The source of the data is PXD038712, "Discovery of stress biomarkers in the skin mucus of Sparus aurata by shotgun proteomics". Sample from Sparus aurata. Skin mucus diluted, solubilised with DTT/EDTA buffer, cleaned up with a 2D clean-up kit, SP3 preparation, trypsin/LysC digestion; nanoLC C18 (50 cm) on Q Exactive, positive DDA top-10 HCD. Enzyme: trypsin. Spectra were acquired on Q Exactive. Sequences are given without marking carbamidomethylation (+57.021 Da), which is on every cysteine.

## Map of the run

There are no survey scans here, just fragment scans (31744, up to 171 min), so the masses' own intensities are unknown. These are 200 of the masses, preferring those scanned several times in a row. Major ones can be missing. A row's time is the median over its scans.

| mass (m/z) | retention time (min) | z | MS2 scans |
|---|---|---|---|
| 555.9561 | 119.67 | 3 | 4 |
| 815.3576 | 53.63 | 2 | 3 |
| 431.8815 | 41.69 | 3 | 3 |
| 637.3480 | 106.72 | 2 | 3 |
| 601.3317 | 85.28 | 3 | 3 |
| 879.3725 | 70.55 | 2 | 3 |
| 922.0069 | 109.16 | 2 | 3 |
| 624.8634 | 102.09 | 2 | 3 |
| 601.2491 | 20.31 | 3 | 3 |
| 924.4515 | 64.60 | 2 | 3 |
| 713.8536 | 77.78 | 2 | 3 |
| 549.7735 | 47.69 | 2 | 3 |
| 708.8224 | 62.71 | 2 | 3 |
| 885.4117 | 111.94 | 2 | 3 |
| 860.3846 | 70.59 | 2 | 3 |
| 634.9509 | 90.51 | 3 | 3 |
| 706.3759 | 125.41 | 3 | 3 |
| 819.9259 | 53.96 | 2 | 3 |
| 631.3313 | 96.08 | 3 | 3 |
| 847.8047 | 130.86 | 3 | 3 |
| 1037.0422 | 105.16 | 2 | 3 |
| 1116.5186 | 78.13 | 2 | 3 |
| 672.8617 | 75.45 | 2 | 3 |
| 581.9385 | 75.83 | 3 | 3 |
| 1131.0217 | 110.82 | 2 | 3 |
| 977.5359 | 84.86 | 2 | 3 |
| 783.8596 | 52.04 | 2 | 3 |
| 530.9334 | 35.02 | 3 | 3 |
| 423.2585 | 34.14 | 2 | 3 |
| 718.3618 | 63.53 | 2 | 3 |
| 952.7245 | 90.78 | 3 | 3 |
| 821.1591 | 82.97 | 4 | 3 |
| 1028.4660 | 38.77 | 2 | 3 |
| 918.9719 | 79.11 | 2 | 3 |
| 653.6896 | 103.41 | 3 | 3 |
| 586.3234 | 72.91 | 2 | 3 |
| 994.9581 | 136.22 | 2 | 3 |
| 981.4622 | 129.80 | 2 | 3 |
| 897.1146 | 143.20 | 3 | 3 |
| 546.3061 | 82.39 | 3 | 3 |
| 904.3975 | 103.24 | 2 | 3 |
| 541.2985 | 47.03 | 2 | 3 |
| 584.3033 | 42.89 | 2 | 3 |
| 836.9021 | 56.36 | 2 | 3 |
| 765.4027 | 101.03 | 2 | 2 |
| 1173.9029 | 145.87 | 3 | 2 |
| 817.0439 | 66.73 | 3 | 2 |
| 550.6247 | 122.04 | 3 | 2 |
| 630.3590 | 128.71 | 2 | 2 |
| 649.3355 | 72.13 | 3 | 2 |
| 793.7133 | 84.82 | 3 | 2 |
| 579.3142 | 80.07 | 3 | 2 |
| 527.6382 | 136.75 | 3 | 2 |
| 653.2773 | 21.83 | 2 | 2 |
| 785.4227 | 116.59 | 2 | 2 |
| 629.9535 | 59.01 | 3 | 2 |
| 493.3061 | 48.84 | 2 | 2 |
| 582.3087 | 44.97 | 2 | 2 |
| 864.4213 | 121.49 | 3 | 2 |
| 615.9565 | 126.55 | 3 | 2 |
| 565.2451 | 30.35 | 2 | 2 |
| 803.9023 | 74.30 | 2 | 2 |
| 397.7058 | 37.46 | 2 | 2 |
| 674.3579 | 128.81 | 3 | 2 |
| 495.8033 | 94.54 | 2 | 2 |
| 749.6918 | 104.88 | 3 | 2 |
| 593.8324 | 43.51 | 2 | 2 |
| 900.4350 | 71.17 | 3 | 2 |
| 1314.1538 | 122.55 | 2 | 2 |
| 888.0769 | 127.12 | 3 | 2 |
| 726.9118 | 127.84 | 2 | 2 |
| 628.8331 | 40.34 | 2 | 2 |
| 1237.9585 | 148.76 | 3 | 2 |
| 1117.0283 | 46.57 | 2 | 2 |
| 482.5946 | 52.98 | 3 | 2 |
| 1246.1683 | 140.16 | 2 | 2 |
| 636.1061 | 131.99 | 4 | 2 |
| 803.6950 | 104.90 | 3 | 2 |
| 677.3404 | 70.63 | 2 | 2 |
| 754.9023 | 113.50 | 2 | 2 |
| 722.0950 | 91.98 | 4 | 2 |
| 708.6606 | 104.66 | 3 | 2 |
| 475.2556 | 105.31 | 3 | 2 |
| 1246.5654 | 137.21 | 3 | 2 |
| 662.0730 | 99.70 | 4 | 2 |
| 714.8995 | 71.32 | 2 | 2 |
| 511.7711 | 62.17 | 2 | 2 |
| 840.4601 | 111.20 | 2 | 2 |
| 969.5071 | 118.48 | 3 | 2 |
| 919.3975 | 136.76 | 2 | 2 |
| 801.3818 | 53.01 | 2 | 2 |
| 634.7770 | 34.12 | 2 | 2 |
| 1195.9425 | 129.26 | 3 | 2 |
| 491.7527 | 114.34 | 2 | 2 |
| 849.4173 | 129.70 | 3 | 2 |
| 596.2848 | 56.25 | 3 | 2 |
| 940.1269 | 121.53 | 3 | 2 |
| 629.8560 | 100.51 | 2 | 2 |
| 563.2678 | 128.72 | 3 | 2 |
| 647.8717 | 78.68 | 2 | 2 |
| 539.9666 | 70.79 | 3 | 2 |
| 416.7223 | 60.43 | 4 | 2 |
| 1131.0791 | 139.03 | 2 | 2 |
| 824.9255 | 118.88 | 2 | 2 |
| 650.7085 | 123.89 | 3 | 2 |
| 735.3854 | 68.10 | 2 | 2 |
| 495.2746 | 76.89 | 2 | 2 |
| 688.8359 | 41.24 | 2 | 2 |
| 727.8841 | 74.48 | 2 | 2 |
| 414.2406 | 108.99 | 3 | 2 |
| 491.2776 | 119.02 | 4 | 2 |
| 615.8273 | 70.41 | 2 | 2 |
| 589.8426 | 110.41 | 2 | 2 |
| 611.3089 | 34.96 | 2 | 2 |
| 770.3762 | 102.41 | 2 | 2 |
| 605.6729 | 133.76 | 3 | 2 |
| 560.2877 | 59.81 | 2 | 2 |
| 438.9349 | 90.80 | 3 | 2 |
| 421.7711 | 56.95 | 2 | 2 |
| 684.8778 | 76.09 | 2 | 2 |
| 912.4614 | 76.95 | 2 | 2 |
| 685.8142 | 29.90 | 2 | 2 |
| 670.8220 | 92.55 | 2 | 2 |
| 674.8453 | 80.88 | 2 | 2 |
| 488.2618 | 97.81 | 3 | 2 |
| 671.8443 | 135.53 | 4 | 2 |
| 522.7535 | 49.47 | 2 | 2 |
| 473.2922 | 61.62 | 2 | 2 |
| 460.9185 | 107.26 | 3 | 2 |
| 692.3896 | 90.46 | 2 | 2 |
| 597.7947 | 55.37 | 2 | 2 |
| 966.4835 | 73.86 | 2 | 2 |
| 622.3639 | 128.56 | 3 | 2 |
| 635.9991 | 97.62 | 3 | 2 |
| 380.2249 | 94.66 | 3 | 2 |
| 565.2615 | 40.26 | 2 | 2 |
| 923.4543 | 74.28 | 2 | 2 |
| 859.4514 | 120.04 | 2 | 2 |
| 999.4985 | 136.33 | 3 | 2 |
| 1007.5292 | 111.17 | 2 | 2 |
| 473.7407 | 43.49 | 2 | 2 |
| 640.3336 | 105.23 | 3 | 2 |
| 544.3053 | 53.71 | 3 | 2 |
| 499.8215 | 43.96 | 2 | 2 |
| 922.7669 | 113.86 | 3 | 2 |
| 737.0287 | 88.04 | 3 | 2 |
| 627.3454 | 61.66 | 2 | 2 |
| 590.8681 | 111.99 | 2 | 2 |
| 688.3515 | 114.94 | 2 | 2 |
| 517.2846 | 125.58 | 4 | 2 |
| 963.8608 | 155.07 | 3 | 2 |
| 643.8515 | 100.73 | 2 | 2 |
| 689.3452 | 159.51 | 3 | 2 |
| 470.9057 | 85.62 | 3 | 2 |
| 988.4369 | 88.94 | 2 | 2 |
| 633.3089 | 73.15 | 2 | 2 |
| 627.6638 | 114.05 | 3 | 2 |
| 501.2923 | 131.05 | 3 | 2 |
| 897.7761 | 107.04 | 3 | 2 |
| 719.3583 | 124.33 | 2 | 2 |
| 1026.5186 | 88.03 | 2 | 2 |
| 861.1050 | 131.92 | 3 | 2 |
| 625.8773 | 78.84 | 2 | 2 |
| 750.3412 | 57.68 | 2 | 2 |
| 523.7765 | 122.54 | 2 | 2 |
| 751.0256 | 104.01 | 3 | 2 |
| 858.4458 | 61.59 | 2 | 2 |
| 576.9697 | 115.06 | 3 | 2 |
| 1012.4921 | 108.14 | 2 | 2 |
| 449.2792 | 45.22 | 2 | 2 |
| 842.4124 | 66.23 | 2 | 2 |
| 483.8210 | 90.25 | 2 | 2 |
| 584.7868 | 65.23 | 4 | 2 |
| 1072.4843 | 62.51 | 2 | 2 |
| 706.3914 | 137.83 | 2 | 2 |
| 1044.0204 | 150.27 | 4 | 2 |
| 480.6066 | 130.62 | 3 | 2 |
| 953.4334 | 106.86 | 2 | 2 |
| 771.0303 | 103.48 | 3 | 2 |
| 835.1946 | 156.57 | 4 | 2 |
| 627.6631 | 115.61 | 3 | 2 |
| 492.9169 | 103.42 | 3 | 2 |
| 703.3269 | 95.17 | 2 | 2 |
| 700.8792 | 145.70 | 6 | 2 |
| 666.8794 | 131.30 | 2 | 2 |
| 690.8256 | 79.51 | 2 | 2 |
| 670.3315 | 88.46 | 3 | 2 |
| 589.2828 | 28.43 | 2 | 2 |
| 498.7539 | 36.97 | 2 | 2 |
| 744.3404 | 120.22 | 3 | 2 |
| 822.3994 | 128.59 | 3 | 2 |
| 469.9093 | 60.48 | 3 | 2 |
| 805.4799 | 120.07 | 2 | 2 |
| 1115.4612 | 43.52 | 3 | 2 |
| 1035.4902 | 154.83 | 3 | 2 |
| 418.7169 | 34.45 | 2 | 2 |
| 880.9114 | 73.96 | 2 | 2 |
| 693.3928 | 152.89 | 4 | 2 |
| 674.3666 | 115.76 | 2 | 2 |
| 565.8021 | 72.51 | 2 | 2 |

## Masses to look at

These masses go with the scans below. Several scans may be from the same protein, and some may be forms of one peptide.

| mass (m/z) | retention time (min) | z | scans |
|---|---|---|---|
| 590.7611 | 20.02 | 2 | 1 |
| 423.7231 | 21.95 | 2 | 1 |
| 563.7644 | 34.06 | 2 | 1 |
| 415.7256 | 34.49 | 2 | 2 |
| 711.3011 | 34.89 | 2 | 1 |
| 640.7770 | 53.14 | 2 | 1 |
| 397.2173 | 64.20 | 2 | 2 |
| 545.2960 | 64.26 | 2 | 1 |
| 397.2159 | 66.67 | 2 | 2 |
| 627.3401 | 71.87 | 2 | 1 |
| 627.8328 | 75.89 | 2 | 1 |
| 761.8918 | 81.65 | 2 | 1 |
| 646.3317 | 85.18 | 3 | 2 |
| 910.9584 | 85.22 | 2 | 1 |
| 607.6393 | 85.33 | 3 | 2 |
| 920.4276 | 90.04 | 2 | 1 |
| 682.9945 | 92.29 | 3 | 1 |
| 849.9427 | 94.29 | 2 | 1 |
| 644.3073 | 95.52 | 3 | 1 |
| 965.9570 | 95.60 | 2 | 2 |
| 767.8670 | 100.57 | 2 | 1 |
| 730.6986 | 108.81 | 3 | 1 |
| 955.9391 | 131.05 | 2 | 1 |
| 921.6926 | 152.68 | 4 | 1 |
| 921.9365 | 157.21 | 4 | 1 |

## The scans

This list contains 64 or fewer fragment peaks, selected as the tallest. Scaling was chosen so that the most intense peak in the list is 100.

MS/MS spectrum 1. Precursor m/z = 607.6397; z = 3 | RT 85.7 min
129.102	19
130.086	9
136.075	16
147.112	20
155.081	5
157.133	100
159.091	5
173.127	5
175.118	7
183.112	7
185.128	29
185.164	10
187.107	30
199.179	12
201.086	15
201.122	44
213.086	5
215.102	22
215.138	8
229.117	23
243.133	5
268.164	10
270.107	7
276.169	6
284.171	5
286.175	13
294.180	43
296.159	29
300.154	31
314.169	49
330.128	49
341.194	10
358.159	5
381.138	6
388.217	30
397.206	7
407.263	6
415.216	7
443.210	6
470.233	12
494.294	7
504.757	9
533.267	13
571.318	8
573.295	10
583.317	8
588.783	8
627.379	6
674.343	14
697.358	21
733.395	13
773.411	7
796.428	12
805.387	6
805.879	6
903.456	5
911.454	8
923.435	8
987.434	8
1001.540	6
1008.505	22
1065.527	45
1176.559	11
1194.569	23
Fragment matches: y1 +K = 147.112, y2 +H = 284.171, y3 +G = 341.194, y4 +E = 470.233, y5 +I = 583.317, y6 +N = 697.358, y7 +V = 796.428, y8 +D = 911.454, y9 +P = 1008.505, y9(2+) = 504.757, y10 +G = 1065.527, y10(2+) = 533.267, y11 +E = 1194.569, b2 +AI = 185.128, b3 +D = 300.154, y1-18 = 129.102, y1-17 = 130.086, y11-18 = 1176.559, y11-18(2+) = 588.783, a2 = 157.133, internal GPD = 270.107, internal DVD = 330.128, internal DIE = 358.159, internal IEGP = 397.206, internal IDVD = 443.210
Sequence: AIDVDIEGPDVNIEGHK
Match confidence: very strong
Other candidates: none found

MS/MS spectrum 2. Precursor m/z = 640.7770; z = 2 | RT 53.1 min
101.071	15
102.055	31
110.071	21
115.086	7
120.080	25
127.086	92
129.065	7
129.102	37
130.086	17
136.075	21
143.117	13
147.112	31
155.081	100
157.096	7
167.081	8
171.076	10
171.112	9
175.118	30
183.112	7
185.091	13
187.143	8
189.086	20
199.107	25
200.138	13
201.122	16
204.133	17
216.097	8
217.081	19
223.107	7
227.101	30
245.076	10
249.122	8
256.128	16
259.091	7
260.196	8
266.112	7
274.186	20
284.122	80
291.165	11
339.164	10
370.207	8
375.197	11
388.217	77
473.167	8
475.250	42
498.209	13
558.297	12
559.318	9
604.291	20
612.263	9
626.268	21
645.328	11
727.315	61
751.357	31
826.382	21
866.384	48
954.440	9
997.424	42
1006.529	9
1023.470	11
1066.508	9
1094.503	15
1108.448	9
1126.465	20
Fragment matches: y1 +K = 147.112, y2 +G = 204.133, y3 +S = 291.165, y4 +P = 388.217, y5 +S = 475.250, y6 +E = 604.291, y7 +F = 751.357, y8 +D = 866.384, y9 +M = 997.424, y10 +E = 1126.465, y11(2+) +P = 612.263, b2 +GP = 155.081, b3 +E = 284.122, y1-18 = 129.102, y1-17 = 130.086, y4-18 = 370.207, y10-18 = 1108.448, b3-18 = 266.112, a2 = 127.086, a3 = 256.128, internal SP-28 = 157.096, internal SP-18 = 167.081, internal SP = 185.091, internal ES-28 = 189.086, internal PE-28 = 199.107, internal ES = 217.081, internal PE = 227.101, internal PEMD = 473.167, imm E = 102.055, imm F = 120.080
Sequence: GPEMDFESPSGK
Match confidence: very strong
Other candidates: none found
Likely interfering peptide: EYRDLTTSGAVTQCYR [z=3] - y1 = 175.118, y3 = 498.209, y4 = 626.268, y5 = 727.315, y6 = 826.382, y8 = 954.440, b9 = 1023.470, b10 = 1094.503

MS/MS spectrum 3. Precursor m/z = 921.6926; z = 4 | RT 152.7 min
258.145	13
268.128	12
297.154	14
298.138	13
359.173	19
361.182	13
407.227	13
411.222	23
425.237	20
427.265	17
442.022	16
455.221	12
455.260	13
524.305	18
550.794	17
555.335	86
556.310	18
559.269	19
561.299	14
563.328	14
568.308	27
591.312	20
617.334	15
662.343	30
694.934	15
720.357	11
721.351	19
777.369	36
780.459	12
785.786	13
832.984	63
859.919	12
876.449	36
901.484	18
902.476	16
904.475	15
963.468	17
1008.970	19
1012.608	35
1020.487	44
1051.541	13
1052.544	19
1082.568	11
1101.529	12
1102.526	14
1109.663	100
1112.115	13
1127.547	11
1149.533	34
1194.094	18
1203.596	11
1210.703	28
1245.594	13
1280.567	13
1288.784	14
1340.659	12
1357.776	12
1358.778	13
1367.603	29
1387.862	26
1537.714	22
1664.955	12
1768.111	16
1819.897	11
Fragment matches: y3 +GER = 361.182, y5 +SL = 561.299, y6 +T = 662.343, y7 +D = 777.369, y8 +V = 876.449, y9 +S = 963.468, y10 +G = 1020.487, y11 +E = 1149.533, y12 +M = 1280.567, y13 +S = 1367.603, y15 +GL = 1537.714, b11(2+) = 550.794, b17(2+) = 859.919, b23(2+) = 1102.526, b11-18 = 1082.568, b21-17(2+) = 1008.970, internal GSI = 258.145
Sequence: HITIGGLHAAEVTSSDENGGSIGLSMEGSVDTSLGER
Match confidence: strong
Other candidates: none found

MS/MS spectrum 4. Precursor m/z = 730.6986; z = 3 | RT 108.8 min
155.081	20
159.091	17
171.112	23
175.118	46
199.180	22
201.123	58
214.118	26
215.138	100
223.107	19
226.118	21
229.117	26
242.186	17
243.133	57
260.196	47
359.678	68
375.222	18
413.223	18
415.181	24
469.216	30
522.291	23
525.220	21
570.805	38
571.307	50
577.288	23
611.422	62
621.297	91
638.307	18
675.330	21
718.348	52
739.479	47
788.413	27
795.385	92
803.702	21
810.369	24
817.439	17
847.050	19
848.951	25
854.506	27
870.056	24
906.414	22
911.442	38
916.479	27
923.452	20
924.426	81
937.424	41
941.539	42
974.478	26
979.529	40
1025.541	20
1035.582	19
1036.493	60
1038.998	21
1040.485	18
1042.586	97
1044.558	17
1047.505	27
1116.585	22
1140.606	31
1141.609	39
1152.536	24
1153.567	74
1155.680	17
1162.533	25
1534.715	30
Fragment matches: y2 +IK = 260.196, y3 +D = 375.222, y4 +F = 522.291, y7 +GSE = 795.385, y8 +E = 924.426, y10 +DI = 1152.536, y14 = 1534.715, y18(2+) = 974.478, y19(2+) +E = 1038.998, b2 +IE = 243.133, b4 +GD = 415.181, b11 = 1153.567, b11(2+) = 577.288, y2-18 = 242.186, y8-18 = 906.414, b14-17(2+) = 718.348, a2 = 215.138
Sequence: IEGDLKGPEVDIEGSEFDIK
Match confidence: very strong
Other candidates: none found

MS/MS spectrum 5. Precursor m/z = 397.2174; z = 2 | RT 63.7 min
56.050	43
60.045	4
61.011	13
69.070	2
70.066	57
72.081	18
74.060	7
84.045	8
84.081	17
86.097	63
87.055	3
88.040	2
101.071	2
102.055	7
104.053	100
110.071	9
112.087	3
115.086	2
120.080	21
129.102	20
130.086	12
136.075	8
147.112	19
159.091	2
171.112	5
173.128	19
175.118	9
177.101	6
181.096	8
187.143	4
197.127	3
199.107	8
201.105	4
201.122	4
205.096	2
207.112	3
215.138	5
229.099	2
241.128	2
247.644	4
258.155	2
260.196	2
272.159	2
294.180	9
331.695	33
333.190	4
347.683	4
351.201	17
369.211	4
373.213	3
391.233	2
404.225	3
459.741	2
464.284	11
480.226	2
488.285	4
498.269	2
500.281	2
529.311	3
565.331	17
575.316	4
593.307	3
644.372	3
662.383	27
Fragment matches: y1 +K = 147.112, y2 +F = 294.180, y3 +G = 351.201, y4 +I = 464.284, y5 +T = 565.331, y6 +P = 662.383, y6(2+) = 331.695, b2 +MP = 229.099, y1-18 = 129.102, y1-17 = 130.086, y3-18 = 333.190, y6-18 = 644.372, a2 = 201.105, internal IG = 171.112, internal GF-28 = 177.101, internal PT-18 = 181.096, internal TI-28 = 187.143, internal TI-18 = 197.127, internal PT = 199.107, internal GF = 205.096, internal TI = 215.138, internal TIG = 272.159, internal PTIG = 369.211, imm P = 70.066, imm T = 74.060, imm K-17 = 84.081, imm L/I = 86.097, imm M = 104.053, imm F = 120.080
Sequence: MPTIGFK
Match confidence: very strong
Other candidates: none found

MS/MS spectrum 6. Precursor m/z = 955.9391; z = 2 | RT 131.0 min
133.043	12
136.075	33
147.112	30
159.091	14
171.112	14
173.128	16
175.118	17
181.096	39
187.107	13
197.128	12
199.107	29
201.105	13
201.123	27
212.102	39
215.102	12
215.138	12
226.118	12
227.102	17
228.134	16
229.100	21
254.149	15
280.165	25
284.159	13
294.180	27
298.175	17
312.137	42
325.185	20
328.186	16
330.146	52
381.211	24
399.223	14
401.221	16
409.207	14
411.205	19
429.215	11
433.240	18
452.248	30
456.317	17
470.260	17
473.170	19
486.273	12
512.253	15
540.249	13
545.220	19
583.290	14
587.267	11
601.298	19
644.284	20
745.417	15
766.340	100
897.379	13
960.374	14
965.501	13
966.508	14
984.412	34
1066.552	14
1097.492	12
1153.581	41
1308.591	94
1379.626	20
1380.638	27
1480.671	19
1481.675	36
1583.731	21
Fragment matches: y1 +K = 147.112, y2 +F = 294.180, y3 +D = 409.207, y4 +M = 540.249, b2 +MP = 229.100, b3 +T = 330.146, b6 +ITG = 601.298, b3-18 = 312.137, b6-18 = 583.290, a2 = 201.105
Sequence: MPTITGPNISM[+15.9949]PDMDFK
Match confidence: strong
Other candidates: none found

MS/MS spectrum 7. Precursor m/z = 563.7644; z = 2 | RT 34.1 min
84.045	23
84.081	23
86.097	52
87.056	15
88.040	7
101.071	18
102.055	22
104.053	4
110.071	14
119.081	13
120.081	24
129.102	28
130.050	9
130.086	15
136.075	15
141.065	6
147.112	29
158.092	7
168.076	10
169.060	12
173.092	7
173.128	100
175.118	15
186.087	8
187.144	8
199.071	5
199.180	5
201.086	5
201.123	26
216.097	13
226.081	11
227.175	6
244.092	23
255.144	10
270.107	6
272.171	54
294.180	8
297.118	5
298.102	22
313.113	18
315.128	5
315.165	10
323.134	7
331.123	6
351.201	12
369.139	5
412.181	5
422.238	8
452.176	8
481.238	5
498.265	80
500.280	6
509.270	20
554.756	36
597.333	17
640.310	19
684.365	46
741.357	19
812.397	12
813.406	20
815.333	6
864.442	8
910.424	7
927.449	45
Fragment matches: y1 +K = 147.112, y2 +F = 294.180, y3 +G = 351.201, y4 +A = 422.238, y5 +S = 509.270, y6 +M = 640.310, y7 +T = 741.357, y8 +A = 812.397, b2 +QG = 186.087, b3 +E = 315.128, y1-18 = 129.102, y1-17 = 130.086, b2-18 = 168.076, b2-17 = 169.060, b3-18 = 297.118, b3-17 = 298.102, b4-17 = 369.139, b9-18 = 815.333, a1 = 101.071, a2 = 158.092, precursor-18(2+) = 554.756, internal SAG = 216.097, imm E-18 = 84.045, imm K-17 = 84.081, imm E = 102.055, imm M = 104.053, imm F = 120.081
Sequence: QGEATMSAGFK
Match confidence: very strong
Other candidates: none found
Likely interfering peptide: SINESVPEPR [z=2] - y1 = 175.118, b2 = 201.123, y2 = 272.171, b3 = 315.165, y4 = 498.265, y5 = 597.333, y6 = 684.365, y7 = 813.406, y8 = 927.449

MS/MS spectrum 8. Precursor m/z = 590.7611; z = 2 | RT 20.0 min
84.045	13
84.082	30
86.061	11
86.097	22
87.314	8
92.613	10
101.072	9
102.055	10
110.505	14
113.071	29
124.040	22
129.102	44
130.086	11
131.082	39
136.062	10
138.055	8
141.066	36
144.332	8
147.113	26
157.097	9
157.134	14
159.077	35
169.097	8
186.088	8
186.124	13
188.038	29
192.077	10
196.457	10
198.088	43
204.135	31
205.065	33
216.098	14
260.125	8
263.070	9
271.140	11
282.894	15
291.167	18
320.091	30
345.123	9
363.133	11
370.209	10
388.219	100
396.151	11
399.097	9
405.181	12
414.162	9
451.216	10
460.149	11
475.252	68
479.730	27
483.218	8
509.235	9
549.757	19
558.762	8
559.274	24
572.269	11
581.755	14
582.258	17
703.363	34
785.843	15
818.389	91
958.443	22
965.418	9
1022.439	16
Fragment matches: y1 +K = 147.113, y2 +G = 204.135, y3 +S = 291.167, y4 +P = 388.219, y5 +S = 475.252, y7 +ID = 703.363, y8 +D = 818.389, y9 +M[+15.9949] = 965.418, y9(2+) = 483.218, y10 +G = 1022.439, b2 +GT = 159.077, b3 +G = 216.098, b4 +M[+15.9949] = 363.133, y1-18 = 129.102, y1-17 = 130.086, y2-18 = 186.124, y4-18 = 370.209, y6-18 = 572.269, y9-64(2+) = 451.216, y10-64 = 958.443, b2-18 = 141.066, b3-18 = 198.088, b4-18 = 345.123, b5-64 = 414.162, b5-18 = 460.149, a2 = 131.082, precursor-64(2+) = 558.762, precursor-18(2+) = 581.755, internal GM[+15.9949] = 205.065, internal M[+15.9949]D = 263.070, internal GM[+15.9949]D = 320.091, imm K-17 = 84.082, imm L/I = 86.097, precursor-18(2+)+i = 582.258
Sequence: GTGM[+15.9949]DIDSPSGK
Match confidence: very strong
Other candidates: none found

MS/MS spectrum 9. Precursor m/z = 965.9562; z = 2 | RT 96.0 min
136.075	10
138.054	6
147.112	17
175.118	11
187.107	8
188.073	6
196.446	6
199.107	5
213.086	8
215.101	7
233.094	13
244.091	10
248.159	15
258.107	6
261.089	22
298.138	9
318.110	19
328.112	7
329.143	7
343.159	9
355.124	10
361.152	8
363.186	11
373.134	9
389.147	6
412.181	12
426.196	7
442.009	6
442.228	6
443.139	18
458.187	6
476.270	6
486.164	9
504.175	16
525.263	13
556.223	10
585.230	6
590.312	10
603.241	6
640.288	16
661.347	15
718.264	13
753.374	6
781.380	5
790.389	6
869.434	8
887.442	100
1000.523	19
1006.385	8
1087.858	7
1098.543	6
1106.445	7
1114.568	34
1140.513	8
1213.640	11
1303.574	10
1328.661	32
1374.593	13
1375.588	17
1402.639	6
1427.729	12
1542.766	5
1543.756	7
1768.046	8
Fragment matches: y1 +K = 147.112, y2 +T = 248.159, y3 +D = 363.186, y4 +I = 476.270, y5 +N = 590.312, y6 +A = 661.347, y7 +E = 790.389, y8 +P = 887.442, y9 +L = 1000.523, y10 +N = 1114.568, y11 +V = 1213.640, y12 +D = 1328.661, y13 +V = 1427.729, y14 +D = 1542.766, b2 +ME = 261.089, b3 +G = 318.110, b4 +A = 389.147, b5 +D = 504.175, b6 +V = 603.241, b7 +D = 718.264, y8-18 = 869.434, b5-18 = 486.164, b6-18 = 585.230, a2 = 233.094, a4 = 361.152, internal DV-28 = 187.107, internal DV = 215.101, internal GAD = 244.091, internal EGA = 258.107, internal PEA = 298.138, internal DVN = 329.143, internal NID = 343.159, internal EGAD = 373.134, internal PEAN = 412.181, internal DVNL = 442.228, internal PEANI = 525.263, internal PEANID = 640.288, y14+i = 1543.756
Sequence: MEGADVDVNLPEANIDTK
Match confidence: very strong
Other candidates: none found

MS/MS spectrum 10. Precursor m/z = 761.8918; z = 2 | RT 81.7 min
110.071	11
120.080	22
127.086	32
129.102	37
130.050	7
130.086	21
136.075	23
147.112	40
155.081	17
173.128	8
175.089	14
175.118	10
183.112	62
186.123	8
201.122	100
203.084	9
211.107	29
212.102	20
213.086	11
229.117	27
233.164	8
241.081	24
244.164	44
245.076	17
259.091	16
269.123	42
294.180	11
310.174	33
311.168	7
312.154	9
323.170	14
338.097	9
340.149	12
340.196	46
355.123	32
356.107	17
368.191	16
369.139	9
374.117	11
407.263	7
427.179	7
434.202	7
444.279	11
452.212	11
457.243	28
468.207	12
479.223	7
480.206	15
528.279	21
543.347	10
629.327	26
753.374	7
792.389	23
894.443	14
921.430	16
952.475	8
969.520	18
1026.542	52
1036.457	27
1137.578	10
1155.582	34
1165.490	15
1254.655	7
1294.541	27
Fragment matches: y1 +K = 147.112, y2 +P = 244.164, y4 +SL = 444.279, y5 +V = 543.347, y9 = 969.520, y10 +G = 1026.542, y11 +E = 1155.582, y12 +V = 1254.655, b2 +GP = 155.081, b3 +N = 269.123, b4 +V = 368.191, y1-18 = 129.102, y1-17 = 130.086, y11-18 = 1137.578, b5-18 = 479.223, b5-17 = 480.206, a2 = 127.086, a4 = 340.196, precursor-17(2+) = 753.374, internal PNV = 311.168, internal PDV = 312.154, internal PDVD = 427.179
Sequence: GPNVEGPDVDVSLPK
Match confidence: very strong
Other candidates: none found
Likely interfering peptide: EVEEDEYTAFYK [z=2] - b2 = 229.117, y2 = 310.174, y3 = 457.243, y4 = 528.279, y5 = 629.327, y6 = 792.389, y7 = 921.430, y8 = 1036.457, y10 = 1294.541

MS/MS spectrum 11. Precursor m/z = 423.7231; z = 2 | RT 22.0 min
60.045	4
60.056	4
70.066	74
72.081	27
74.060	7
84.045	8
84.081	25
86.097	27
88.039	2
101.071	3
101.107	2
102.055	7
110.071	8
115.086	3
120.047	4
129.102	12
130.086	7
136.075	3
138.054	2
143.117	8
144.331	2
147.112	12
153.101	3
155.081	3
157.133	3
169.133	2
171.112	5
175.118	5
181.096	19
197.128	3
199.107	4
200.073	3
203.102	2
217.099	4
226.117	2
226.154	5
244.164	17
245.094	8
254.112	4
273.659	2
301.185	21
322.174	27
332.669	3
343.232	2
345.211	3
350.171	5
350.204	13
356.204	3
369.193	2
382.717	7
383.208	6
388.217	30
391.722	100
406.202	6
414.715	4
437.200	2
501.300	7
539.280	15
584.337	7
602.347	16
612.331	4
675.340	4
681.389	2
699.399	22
Fragment matches: y1 +K = 147.112, y2 +P = 244.164, y3 +G = 301.185, y4 +S = 388.217, y5 +I = 501.300, y6 +T = 602.347, y7 +P = 699.399, y7(2+) = 350.204, b2 +M[+15.9949]P = 245.094, y1-18 = 129.102, y1-17 = 130.086, y2-18 = 226.154, y6-18 = 584.337, y7-18 = 681.389, b2-64 = 181.096, b6-64 = 539.280, a1 = 120.047, a2 = 217.099, precursor-64(2+) = 391.722, precursor-18(2+) = 414.715, internal GP = 155.081, internal PT-28 = 171.112, internal PT = 199.107, imm S = 60.045, imm P = 70.066, imm T = 74.060, imm K-17 = 84.081, imm L/I = 86.097, imm K = 101.107
Sequence: M[+15.9949]PTISGPK
Match confidence: very strong
Other candidates: none found

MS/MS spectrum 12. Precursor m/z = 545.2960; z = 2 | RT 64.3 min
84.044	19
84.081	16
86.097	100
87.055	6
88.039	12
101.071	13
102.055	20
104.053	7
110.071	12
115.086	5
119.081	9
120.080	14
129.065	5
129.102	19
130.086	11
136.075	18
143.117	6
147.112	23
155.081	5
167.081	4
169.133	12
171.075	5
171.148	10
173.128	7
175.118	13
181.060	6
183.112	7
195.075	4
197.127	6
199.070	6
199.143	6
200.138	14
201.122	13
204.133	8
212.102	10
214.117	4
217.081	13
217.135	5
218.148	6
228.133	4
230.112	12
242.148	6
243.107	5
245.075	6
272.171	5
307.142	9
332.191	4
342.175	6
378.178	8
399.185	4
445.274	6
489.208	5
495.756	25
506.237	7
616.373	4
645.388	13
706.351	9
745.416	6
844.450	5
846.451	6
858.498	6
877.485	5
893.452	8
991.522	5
Fragment matches: y1 +K = 147.112, y2 +G = 204.133, y3 +Q = 332.191, y4 +L = 445.274, y6 +SL = 645.388, b2 +ES = 217.081, y1-18 = 129.102, y1-17 = 130.086, b2-18 = 199.070, a1 = 102.055, imm E-18 = 84.044, imm K-17 = 84.081, imm L/I = 86.097, imm D = 88.039, imm Q = 101.071
Sequence: ESDISLLQGK
Match confidence: strong
Other candidates: none found

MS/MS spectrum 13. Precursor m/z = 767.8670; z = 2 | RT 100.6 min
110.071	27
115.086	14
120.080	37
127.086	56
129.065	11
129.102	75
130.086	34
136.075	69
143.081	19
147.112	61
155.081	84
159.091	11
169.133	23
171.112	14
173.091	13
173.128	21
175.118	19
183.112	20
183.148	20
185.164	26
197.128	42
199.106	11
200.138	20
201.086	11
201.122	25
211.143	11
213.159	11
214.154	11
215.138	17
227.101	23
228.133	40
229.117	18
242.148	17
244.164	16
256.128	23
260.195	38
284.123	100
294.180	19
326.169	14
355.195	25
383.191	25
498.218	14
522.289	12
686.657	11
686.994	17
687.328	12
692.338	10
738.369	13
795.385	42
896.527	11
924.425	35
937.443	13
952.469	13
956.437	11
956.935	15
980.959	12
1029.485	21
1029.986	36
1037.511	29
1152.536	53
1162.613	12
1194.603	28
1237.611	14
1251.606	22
Against scan 4, the neutral mass is about 655.35 Da lighter. Shared peaks include that scan's y2, y4, y7, y8 and y10. Shifted by that mass: scan 4's b11 to 498.218 (b5 here).
Fragment matches: y1 +K = 147.112, y2 +I = 260.195, y4 +FD = 522.289, y6 +SE = 738.369, y7 +G = 795.385, y8 +E = 924.425, y9 +I = 1037.511, y10 +D = 1152.536, y11 +V = 1251.606, b2 +GP = 155.081, b3 +E = 284.123, b4 +V = 383.191, b5 +D = 498.218, y1-18 = 129.102, y1-17 = 130.086, a2 = 127.086, a3 = 256.128, a4 = 355.195, internal PE-28 = 199.106, internal EV-28 = 201.122, internal PE = 227.101, internal EV = 229.117, internal PEV = 326.169, imm F = 120.080
Sequence: GPEVDIEGSEFDIK
Match confidence: very strong
Other candidates: none found

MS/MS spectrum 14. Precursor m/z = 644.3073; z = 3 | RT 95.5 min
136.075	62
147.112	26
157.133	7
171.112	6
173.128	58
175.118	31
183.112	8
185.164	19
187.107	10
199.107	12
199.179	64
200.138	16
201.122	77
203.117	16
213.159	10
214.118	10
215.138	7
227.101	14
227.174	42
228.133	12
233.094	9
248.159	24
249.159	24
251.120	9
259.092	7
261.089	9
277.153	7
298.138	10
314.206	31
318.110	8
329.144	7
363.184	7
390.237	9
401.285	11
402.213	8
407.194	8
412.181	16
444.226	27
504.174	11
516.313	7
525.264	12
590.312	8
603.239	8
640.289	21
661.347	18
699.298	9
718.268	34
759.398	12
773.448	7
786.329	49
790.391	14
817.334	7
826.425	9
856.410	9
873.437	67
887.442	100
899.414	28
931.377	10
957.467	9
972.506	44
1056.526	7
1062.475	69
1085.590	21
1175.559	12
Same neutral mass as scan 9, at another charge and at about the same time. Shared peaks include that scan's b7, y1, y2, y3, y5, y6, y7 and y8.
Fragment matches: y1 +K = 147.112, y2 +T = 248.159, y3 +D = 363.184, y5 +NI = 590.312, y6 +A = 661.347, y7 +E = 790.391, y8 +P = 887.442, y8(2+) = 444.226, b2 +ME = 261.089, b3 +G = 318.110, b5 +AD = 504.174, b6 +V = 603.239, b7 +D = 718.268, b8 +V = 817.334, b9 +N = 931.377, a2 = 233.094, internal PEA = 298.138, internal DVN = 329.144, internal PEAN = 412.181, internal PEANI = 525.264, internal PEANID = 640.289
Sequence: MEGADVDVNLPEANIDTK
Match confidence: very strong
Other candidates: none found
Likely interfering peptide: SLLVNNEDLLR [z=2] - y1 = 175.118, b2 = 201.122, b3 = 314.206, y3 = 401.285, y4 = 516.313, y6 = 759.398, y7 = 873.437, y8 = 972.506, y9 = 1085.590

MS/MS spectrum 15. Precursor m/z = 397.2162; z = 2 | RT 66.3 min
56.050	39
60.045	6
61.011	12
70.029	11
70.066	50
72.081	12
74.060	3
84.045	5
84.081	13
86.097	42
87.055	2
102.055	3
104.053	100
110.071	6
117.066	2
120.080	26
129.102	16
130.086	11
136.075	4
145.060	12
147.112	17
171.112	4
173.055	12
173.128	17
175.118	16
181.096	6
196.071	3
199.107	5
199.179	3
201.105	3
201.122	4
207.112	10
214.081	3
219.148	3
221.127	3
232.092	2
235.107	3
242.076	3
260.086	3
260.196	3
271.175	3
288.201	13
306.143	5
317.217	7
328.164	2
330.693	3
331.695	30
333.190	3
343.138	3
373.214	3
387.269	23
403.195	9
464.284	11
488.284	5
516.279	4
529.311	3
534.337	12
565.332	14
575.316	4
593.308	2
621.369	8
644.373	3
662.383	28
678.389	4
Fragment matches: y1 +K = 147.112, y2 +I = 260.196, y3 +G = 317.217, y4 +F = 464.284, y5 +T = 565.332, y6 +P = 662.383, y6(2+) = 331.695, y1-18 = 129.102, y1-17 = 130.086, y6-18 = 644.373, a2 = 201.105, internal GI = 171.112, internal PT-18 = 181.096, internal PT = 199.107, internal TFG = 306.143, internal PTFG = 403.195, internal PTFGI = 516.279, imm P = 70.066, imm T = 74.060, imm K-17 = 84.081, imm L/I = 86.097, imm M = 104.053, imm F = 120.080
Sequence: MPTFGIK
Match confidence: strong
Other candidates: none found

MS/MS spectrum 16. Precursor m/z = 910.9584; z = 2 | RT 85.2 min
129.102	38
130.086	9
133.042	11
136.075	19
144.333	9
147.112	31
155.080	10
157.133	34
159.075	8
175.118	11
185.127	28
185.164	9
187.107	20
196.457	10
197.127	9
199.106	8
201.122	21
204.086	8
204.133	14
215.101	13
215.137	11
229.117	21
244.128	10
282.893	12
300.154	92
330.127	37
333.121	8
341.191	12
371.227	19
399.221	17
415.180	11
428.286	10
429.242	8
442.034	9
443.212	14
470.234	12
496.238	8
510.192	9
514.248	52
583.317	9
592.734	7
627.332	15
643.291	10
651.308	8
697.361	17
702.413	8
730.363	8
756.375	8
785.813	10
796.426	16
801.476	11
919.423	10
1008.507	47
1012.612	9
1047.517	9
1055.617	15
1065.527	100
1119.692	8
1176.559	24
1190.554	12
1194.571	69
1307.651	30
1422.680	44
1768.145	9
The same neutral mass as scan 1, at another charge and at about the same time. Recurring here: that scan's y3, y4, y5, y6, y7, y9, y10 and y11.
Fragment matches: y1 +K = 147.112, y3 +GH = 341.191, y4 +E = 470.234, y5 +I = 583.317, y6 +N = 697.361, y7 +V = 796.426, y9 +PD = 1008.507, y10 +G = 1065.527, y11 +E = 1194.571, y12 +I = 1307.651, y13 +D = 1422.680, b2 +AI = 185.127, b3 +D = 300.154, b4 +V = 399.221, b5 +D = 514.248, b6 +I = 627.332, b7 +E = 756.375, y1-18 = 129.102, y1-17 = 130.086, y10-18 = 1047.517, y11-18 = 1176.559, b5-18 = 496.238, a2 = 157.133, a4 = 371.227, internal GP = 155.080, internal DV-28 = 187.107, internal ID-28 = 201.122, internal DV = 215.101, internal ID = 229.117, internal DVD = 330.127, internal DIEG = 415.180, internal IDVD = 443.212
Sequence: AIDVDIEGPDVNIEGHK
Match confidence: very strong
Other candidates: none found

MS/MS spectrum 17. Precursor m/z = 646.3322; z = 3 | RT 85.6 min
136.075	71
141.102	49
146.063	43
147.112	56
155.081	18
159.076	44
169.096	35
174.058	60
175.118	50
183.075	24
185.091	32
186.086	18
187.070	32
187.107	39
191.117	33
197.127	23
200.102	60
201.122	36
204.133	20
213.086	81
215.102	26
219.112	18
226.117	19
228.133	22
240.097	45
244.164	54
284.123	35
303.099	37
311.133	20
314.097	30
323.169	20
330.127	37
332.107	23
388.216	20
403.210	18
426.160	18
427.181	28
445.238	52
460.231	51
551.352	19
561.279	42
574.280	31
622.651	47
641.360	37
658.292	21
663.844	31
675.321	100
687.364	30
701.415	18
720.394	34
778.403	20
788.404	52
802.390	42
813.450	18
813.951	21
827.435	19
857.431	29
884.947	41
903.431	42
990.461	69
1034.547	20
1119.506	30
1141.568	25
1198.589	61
Fragment matches: y1 +K = 147.112, y2 +G = 204.133, y4 +PS = 388.216, y5 +G = 445.238, y6 +E = 574.280, y7 +I = 687.364, y8 +D = 802.390, y11 +PEI = 1141.568, y12 +G = 1198.589, y13(2+) +K = 663.844, y16(2+) +VDI = 827.435, y17(2+) +D = 884.947, y18(3+) +P = 622.651, b2 +AP = 169.096, b3 +D = 284.123, y2-17 = 187.107, b8-18 = 778.403, a2 = 141.102, internal DVD = 330.127, internal PDVD = 427.181
Sequence: APDVDIKGPEIDIEGPSGK
Match confidence: very strong
Other candidates: none found

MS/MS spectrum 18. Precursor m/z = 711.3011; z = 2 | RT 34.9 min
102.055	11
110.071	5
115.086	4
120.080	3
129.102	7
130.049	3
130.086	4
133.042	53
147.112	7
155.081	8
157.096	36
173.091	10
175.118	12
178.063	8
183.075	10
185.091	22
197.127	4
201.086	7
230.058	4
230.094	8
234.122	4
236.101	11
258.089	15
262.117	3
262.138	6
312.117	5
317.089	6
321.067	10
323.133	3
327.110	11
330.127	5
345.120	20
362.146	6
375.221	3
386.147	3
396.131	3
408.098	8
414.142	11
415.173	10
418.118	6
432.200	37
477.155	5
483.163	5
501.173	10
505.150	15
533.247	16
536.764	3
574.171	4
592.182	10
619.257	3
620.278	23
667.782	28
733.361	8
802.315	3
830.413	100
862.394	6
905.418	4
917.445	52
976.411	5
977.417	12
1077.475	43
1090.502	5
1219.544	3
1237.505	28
Fragment matches: y1 +R = 175.118, y3 +PC = 432.200, y4 +T = 533.247, y5 +S = 620.278, y6 +L = 733.361, y7 +P = 830.413, y8 +S = 917.445, y9 +C = 1077.475, y10 +C = 1237.505, y10(2+) = 619.257, y11(2+) +P = 667.782, b2 +SP = 185.091, b3 +C = 345.120, b4 +C = 505.150, b5 +S = 592.182, b7 +PL = 802.315, y3-17 = 415.173, b3-18 = 327.110, b5-18 = 574.171, a2 = 157.096, a4 = 477.155, internal PC-28 = 230.094, internal PC = 258.089, internal CC = 321.067, internal CCS = 408.098, internal PCC = 418.118, imm C(cam) = 133.042
Sequence: SPCCSPLSTPCR
Match confidence: very strong
Other candidates: none found

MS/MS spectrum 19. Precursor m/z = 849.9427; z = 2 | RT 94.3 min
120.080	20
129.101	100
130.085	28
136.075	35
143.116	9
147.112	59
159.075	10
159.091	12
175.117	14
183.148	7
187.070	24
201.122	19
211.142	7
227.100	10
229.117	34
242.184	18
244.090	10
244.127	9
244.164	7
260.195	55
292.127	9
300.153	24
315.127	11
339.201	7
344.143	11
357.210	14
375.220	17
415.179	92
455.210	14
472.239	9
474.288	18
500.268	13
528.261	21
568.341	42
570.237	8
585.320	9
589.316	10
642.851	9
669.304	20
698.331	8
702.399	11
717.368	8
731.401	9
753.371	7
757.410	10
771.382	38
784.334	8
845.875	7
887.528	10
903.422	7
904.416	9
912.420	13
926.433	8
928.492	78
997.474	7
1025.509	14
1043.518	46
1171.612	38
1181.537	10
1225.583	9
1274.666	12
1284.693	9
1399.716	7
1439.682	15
Fragment matches: y1 +K = 147.112, y2 +I = 260.195, y3 +D = 375.220, y4 +V = 474.288, y5 +D = 589.316, y6 +L = 702.399, y8 +PE = 928.492, y9 +D = 1043.518, y10 +K = 1171.612, y11 +I = 1284.693, y11(2+) = 642.851, y12 +D = 1399.716, b2 +AD = 187.070, b3 +I = 300.153, b4 +D = 415.179, b5 +I = 528.261, b7 +KD = 771.382, b9 +PE = 997.474, b11 +LD = 1225.583, b13 +VD = 1439.682, y1-18 = 129.101, y1-17 = 130.085, y2-18 = 242.184, y3-18 = 357.210, y9-18 = 1025.509, b7-18 = 753.371, a2 = 159.075, a5 = 500.268, internal DI-28 = 201.122, internal PE = 227.100, internal DI = 229.117, internal KD = 244.127, internal DID = 344.143, internal DPEL = 455.210, internal DIKD = 472.239, internal PELDVD = 669.304
Sequence: ADIDIKDPELDVDIK
Match confidence: very strong
Other candidates: none found

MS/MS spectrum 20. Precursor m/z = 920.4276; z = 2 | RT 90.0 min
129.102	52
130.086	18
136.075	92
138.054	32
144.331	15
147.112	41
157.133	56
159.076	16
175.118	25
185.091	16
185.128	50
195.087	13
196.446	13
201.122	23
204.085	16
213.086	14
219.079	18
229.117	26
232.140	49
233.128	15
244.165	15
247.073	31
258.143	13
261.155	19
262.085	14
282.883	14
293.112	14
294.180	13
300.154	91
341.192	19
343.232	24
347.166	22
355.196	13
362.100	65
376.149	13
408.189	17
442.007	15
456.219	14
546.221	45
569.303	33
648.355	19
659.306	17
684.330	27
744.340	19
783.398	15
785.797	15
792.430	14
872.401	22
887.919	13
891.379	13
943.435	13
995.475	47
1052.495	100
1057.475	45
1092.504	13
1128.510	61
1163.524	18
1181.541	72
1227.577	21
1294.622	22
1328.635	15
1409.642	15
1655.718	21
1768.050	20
Fragment matches: y1 +K = 147.112, y3 +GH = 341.192, y4 +D = 456.219, y5 +I = 569.303, y6 +D = 684.330, y7 +V = 783.398, y9 +PD = 995.475, y10 +G = 1052.495, y11 +E = 1181.541, y12 +I = 1294.622, y13 +D = 1409.642, y15 +DM = 1655.718, b2 +AI = 185.128, b3 +D = 300.154, b5 +MD = 546.221, b6 +I = 659.306, y1-18 = 129.102, y1-17 = 130.086, y11-18 = 1163.524, a2 = 157.133, internal PD-28 = 185.091, internal GH = 195.087, internal ID-28 = 201.122, internal PD = 213.086, internal DM-28 = 219.079, internal ID = 229.117, internal DM = 247.073, internal DMD = 362.100
Sequence: AIDMDIEGPDVDIDGHK
Match confidence: very strong
Other candidates: none found

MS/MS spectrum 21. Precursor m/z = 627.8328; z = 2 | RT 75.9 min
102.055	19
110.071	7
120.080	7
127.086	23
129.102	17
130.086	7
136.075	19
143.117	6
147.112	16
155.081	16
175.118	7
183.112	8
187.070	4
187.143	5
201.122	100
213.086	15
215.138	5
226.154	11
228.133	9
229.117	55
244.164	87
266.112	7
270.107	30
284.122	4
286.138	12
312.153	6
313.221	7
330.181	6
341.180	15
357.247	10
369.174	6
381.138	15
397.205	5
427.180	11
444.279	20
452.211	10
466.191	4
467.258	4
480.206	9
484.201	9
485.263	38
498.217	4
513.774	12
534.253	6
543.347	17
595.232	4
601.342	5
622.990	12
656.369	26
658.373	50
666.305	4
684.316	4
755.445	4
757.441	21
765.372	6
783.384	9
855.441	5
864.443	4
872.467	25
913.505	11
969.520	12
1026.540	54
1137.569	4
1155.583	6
Relative to scan 10, this peptide measures about 268.12 Da lighter. Recurring here: scan 10's y1, y2, y4, y5, y9, y10 and y11.
Fragment matches: y1 +K = 147.112, y2 +P = 244.164, y3 +L = 357.247, y4 +S = 444.279, y5 +V = 543.347, y6 +D = 658.373, y7 +V = 757.441, y8 +D = 872.467, y9 +P = 969.520, y9(2+) = 485.263, y10 +G = 1026.540, y10(2+) = 513.774, y11 +E = 1155.583, b2 +VE = 229.117, b3 +G = 286.138, b5 +PD = 498.217, y1-18 = 129.102, y1-17 = 130.086, y2-18 = 226.154, y8-17 = 855.441, y11-18 = 1137.569, b5-18 = 480.206, a2 = 201.122, internal GP-28 = 127.086, internal GP = 155.081, internal EG = 187.070, internal PD = 213.086, internal EGP-18 = 266.112, internal GPD = 270.107, internal EGP = 284.122, internal PDV = 312.153, internal GPDV = 369.174, internal PDVD = 427.180, imm E = 102.055
Sequence: VEGPDVDVSLPK
Match confidence: very strong
Other candidates: none found

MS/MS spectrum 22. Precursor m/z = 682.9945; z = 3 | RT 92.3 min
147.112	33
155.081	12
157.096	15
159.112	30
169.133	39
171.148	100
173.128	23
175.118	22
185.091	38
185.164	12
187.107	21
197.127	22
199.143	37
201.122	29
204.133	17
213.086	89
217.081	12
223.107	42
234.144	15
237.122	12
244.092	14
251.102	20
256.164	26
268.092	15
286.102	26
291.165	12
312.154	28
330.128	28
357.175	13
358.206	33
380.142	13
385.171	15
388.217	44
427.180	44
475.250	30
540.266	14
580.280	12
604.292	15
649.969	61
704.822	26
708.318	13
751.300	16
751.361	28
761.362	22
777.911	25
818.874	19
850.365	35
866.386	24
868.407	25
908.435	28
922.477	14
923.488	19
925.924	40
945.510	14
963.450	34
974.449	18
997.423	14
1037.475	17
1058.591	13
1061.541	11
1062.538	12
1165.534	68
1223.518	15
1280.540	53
Relative to scan 2, this peptide measures about 766.42 Da heavier. Shared peaks include that scan's y2, y3, y4, y5, y6, y7, y8 and y9.
Fragment matches: y1 +K = 147.112, y2 +G = 204.133, y3 +S = 291.165, y4 +P = 388.217, y5 +S = 475.250, y6 +E = 604.292, y7 +F = 751.361, y8 +D = 866.386, y9 +M = 997.423, y11 +PE = 1223.518, y12 +G = 1280.540, y13(2+) +K = 704.822, y14(2+) +I = 761.362, y15(2+) +D = 818.874, y16(2+) +V = 868.407, y17(2+) +D = 925.924, y18(2+) +P = 974.449, y18(3+) = 649.969, b2 +VP = 197.127, b3 +D = 312.154, y2-17 = 187.107, a2 = 169.133, internal DVD = 330.128, internal PDVD = 427.180, internal PDVDI = 540.266
Sequence: VPDVDIKGPEMDFESPSGK
Match confidence: very strong
Other candidates: none found

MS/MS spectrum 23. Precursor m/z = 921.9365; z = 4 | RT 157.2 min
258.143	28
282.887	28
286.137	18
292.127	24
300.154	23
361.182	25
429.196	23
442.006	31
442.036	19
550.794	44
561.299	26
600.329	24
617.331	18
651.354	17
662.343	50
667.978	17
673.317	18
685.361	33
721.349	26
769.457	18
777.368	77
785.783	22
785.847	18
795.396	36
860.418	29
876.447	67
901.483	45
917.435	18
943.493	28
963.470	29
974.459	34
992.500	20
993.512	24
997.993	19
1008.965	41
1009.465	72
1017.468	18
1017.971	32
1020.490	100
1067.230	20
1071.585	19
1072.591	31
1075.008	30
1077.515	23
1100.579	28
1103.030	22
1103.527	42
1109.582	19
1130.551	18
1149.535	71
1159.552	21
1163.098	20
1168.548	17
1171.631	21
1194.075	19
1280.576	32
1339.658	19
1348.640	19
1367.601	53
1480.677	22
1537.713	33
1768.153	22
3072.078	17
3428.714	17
Relative to scan 3, this peptide measures about 0.98 Da heavier. The peaks in common include scan 3's y7, y8, y9, y10, y11, y12, y13 and y15. Moved by the same mass, divided by the ion's charge: that scan's b23(2+) to 1103.030.
Fragment matches: y3 +GER = 361.182, y5 +SL = 561.299, y6 +T = 662.343, y7 +D = 777.368, y8 +V = 876.447, y9 +S = 963.470, y10 +G = 1020.490, y11 +E = 1149.535, y12 +M = 1280.576, y13 +S = 1367.601, y14 +L = 1480.677, y15 +G = 1537.713, b11 = 1100.579, b11(2+) = 550.794, b12(2+) +V = 600.329, b16(2+) = 795.396, b18(2+) +EN[+0.9840] = 917.435, b20(2+) +GG = 974.459, b21(2+) +S = 1017.971, b23(2+) +IG = 1103.030, b24(2+) +L = 1159.552, y17-18(2+) = 860.418, b14-18(2+) = 685.361, b21-18(2+) = 1008.965, b21-17(2+) = 1009.465, b25-18(2+) = 1194.075, a11 = 1072.591, internal GSI = 258.143, internal AEV = 300.154, b23(2+)+i = 1103.527
Sequence: HITIGGLHAAEVTSSDEN[+0.9840]GGSIGLSMEGSVDTSLGER
Match confidence: strong
Other candidates: none found

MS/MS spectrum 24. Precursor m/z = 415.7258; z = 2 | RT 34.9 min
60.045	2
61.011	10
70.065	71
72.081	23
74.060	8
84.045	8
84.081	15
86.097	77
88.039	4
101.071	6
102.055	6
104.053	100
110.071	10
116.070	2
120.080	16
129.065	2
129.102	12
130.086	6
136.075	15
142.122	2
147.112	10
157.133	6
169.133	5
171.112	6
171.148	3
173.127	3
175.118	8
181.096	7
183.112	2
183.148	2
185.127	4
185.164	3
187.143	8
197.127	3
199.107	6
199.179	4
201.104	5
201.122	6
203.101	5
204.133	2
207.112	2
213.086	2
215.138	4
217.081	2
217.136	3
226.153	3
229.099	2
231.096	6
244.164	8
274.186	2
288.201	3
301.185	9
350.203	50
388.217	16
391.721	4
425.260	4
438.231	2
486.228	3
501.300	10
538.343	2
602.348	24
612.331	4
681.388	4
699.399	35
Against scan 11, this peptide measures about 15.99 Da lighter. The peaks in common include scan 11's y1, y2, y3, y4, y5, y6, y7 and y7(2+). Moved by the same mass: scan 11's b2 to 229.099.
Fragment matches: y1 +K = 147.112, y2 +P = 244.164, y3 +G = 301.185, y4 +S = 388.217, y5 +I = 501.300, y6 +T = 602.348, y7 +P = 699.399, y7(2+) = 350.203, b2 +MP = 229.099, y1-18 = 129.102, y1-17 = 130.086, y2-18 = 226.153, y7-18 = 681.388, a2 = 201.104, internal PT-28 = 171.112, internal IS-28 = 173.127, internal PT-18 = 181.096, internal IS-18 = 183.112, internal TI-28 = 187.143, internal TI-18 = 197.127, internal PT = 199.107, internal IS = 201.122, internal TI = 215.138, imm S = 60.045, imm P = 70.065, imm T = 74.060, imm K-17 = 84.081, imm L/I = 86.097, imm M = 104.053
Sequence: MPTISGPK
Match confidence: very strong
Other candidates: none found

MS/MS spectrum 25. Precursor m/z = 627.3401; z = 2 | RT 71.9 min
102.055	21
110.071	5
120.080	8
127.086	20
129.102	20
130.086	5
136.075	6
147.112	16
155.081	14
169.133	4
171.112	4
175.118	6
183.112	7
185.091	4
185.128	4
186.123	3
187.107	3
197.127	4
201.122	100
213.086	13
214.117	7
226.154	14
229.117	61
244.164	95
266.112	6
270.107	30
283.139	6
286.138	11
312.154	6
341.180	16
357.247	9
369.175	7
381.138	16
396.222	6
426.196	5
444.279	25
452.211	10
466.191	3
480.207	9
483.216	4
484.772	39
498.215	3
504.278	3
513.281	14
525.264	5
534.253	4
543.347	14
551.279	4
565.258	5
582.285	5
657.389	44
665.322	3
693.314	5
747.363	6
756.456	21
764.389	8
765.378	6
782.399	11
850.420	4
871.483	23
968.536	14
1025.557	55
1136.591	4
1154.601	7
Fragment matches: y1 +K = 147.112, y2 +P = 244.164, y3 +L = 357.247, y4 +S = 444.279, y5 +V = 543.347, y6 +N = 657.389, y7 +V = 756.456, y8 +D = 871.483, y9 +P = 968.536, y9(2+) = 484.772, y10 +G = 1025.557, y10(2+) = 513.281, y11 +E = 1154.601, b2 +VE = 229.117, b3 +G = 286.138, b5 +PD = 498.215, y1-18 = 129.102, y1-17 = 130.086, y2-18 = 226.154, y10-18(2+) = 504.278, y11-18 = 1136.591, b5-18 = 480.207, b7-18 = 693.314, a2 = 201.122, internal GP-28 = 127.086, internal GP = 155.081, internal PD-28 = 185.091, internal VN-28 = 186.123, internal VS = 187.107, internal PD = 213.086, internal VN = 214.117, internal GPD = 270.107, internal PDV = 312.154, internal GPDV = 369.175, internal PDVN = 426.196, internal PDVNV = 525.264, imm E = 102.055
Sequence: VEGPDVNVSLPK
Match confidence: very strong
Other candidates: none found

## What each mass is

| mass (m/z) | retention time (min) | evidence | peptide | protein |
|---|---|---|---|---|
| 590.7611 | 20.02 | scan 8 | GTGM[+15.9949]DIDSPSGK | AHNAK |
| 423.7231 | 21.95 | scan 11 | M[+15.9949]PTISGPK | AHNAK |
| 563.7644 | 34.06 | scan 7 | QGEATMSAGFK | AHNAK |
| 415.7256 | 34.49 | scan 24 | MPTISGPK | AHNAK |
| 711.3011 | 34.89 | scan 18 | SPCCSPLSTPCR | AHNAK |
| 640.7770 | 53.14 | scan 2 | GPEMDFESPSGK | AHNAK |
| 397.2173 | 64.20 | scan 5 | MPTIGFK | AHNAK |
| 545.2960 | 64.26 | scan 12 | ESDISLLQGK | AHNAK |
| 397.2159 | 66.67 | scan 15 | MPTFGIK | AHNAK |
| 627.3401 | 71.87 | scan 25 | VEGPDVNVSLPK | AHNAK |
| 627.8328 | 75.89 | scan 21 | VEGPDVDVSLPK | AHNAK |
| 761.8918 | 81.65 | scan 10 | GPNVEGPDVDVSLPK | AHNAK |
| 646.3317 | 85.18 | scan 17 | APDVDIKGPEIDIEGPSGK | AHNAK |
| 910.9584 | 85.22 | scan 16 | AIDVDIEGPDVNIEGHK | AHNAK |
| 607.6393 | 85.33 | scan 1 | AIDVDIEGPDVNIEGHK | AHNAK |
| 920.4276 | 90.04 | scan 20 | AIDMDIEGPDVDIDGHK | AHNAK |
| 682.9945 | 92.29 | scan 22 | VPDVDIKGPEMDFESPSGK | AHNAK |
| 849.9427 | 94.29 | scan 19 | ADIDIKDPELDVDIK | AHNAK |
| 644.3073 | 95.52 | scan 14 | MEGADVDVNLPEANIDTK | AHNAK |
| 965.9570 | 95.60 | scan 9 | MEGADVDVNLPEANIDTK | AHNAK |
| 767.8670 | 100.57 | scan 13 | GPEVDIEGSEFDIK | AHNAK |
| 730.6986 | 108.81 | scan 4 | IEGDLKGPEVDIEGSEFDIK | AHNAK |
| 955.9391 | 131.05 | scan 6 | MPTITGPNISM[+15.9949]PDMDFK | AHNAK |
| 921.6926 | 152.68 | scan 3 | HITIGGLHAAEVTSSDENGGSIGLSMEGSVDTSLGER | AHNAK |
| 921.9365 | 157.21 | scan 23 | HITIGGLHAAEVTSSDEN[+0.9840]GGSIGLSMEGSVDTSLGER | AHNAK |

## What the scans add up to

- Scans 1, 2, 3, 4, 5, 6, 7, 8, 9, 10, 11, 12, 13, 14, 15, 16, 17, 18, 19, 20, 21, 22, 23, 24 and 25: 21 peptides of AHNAK nucleoprotein (AHNAK, A0A671VWS5). These scans cover residues 26-37, 255-291, 296-305, 987-993, 1106-1112, 1134-1152, 1484-1500, 1841-1857, 1877-1894, 2040-2056, 2073-2092, 2472-2483, 2635-2642, 3139-3150, 3233-3244, 4008-4026, 5177-5191, 5953-5967 and 6287-6297 of its 6582 residues.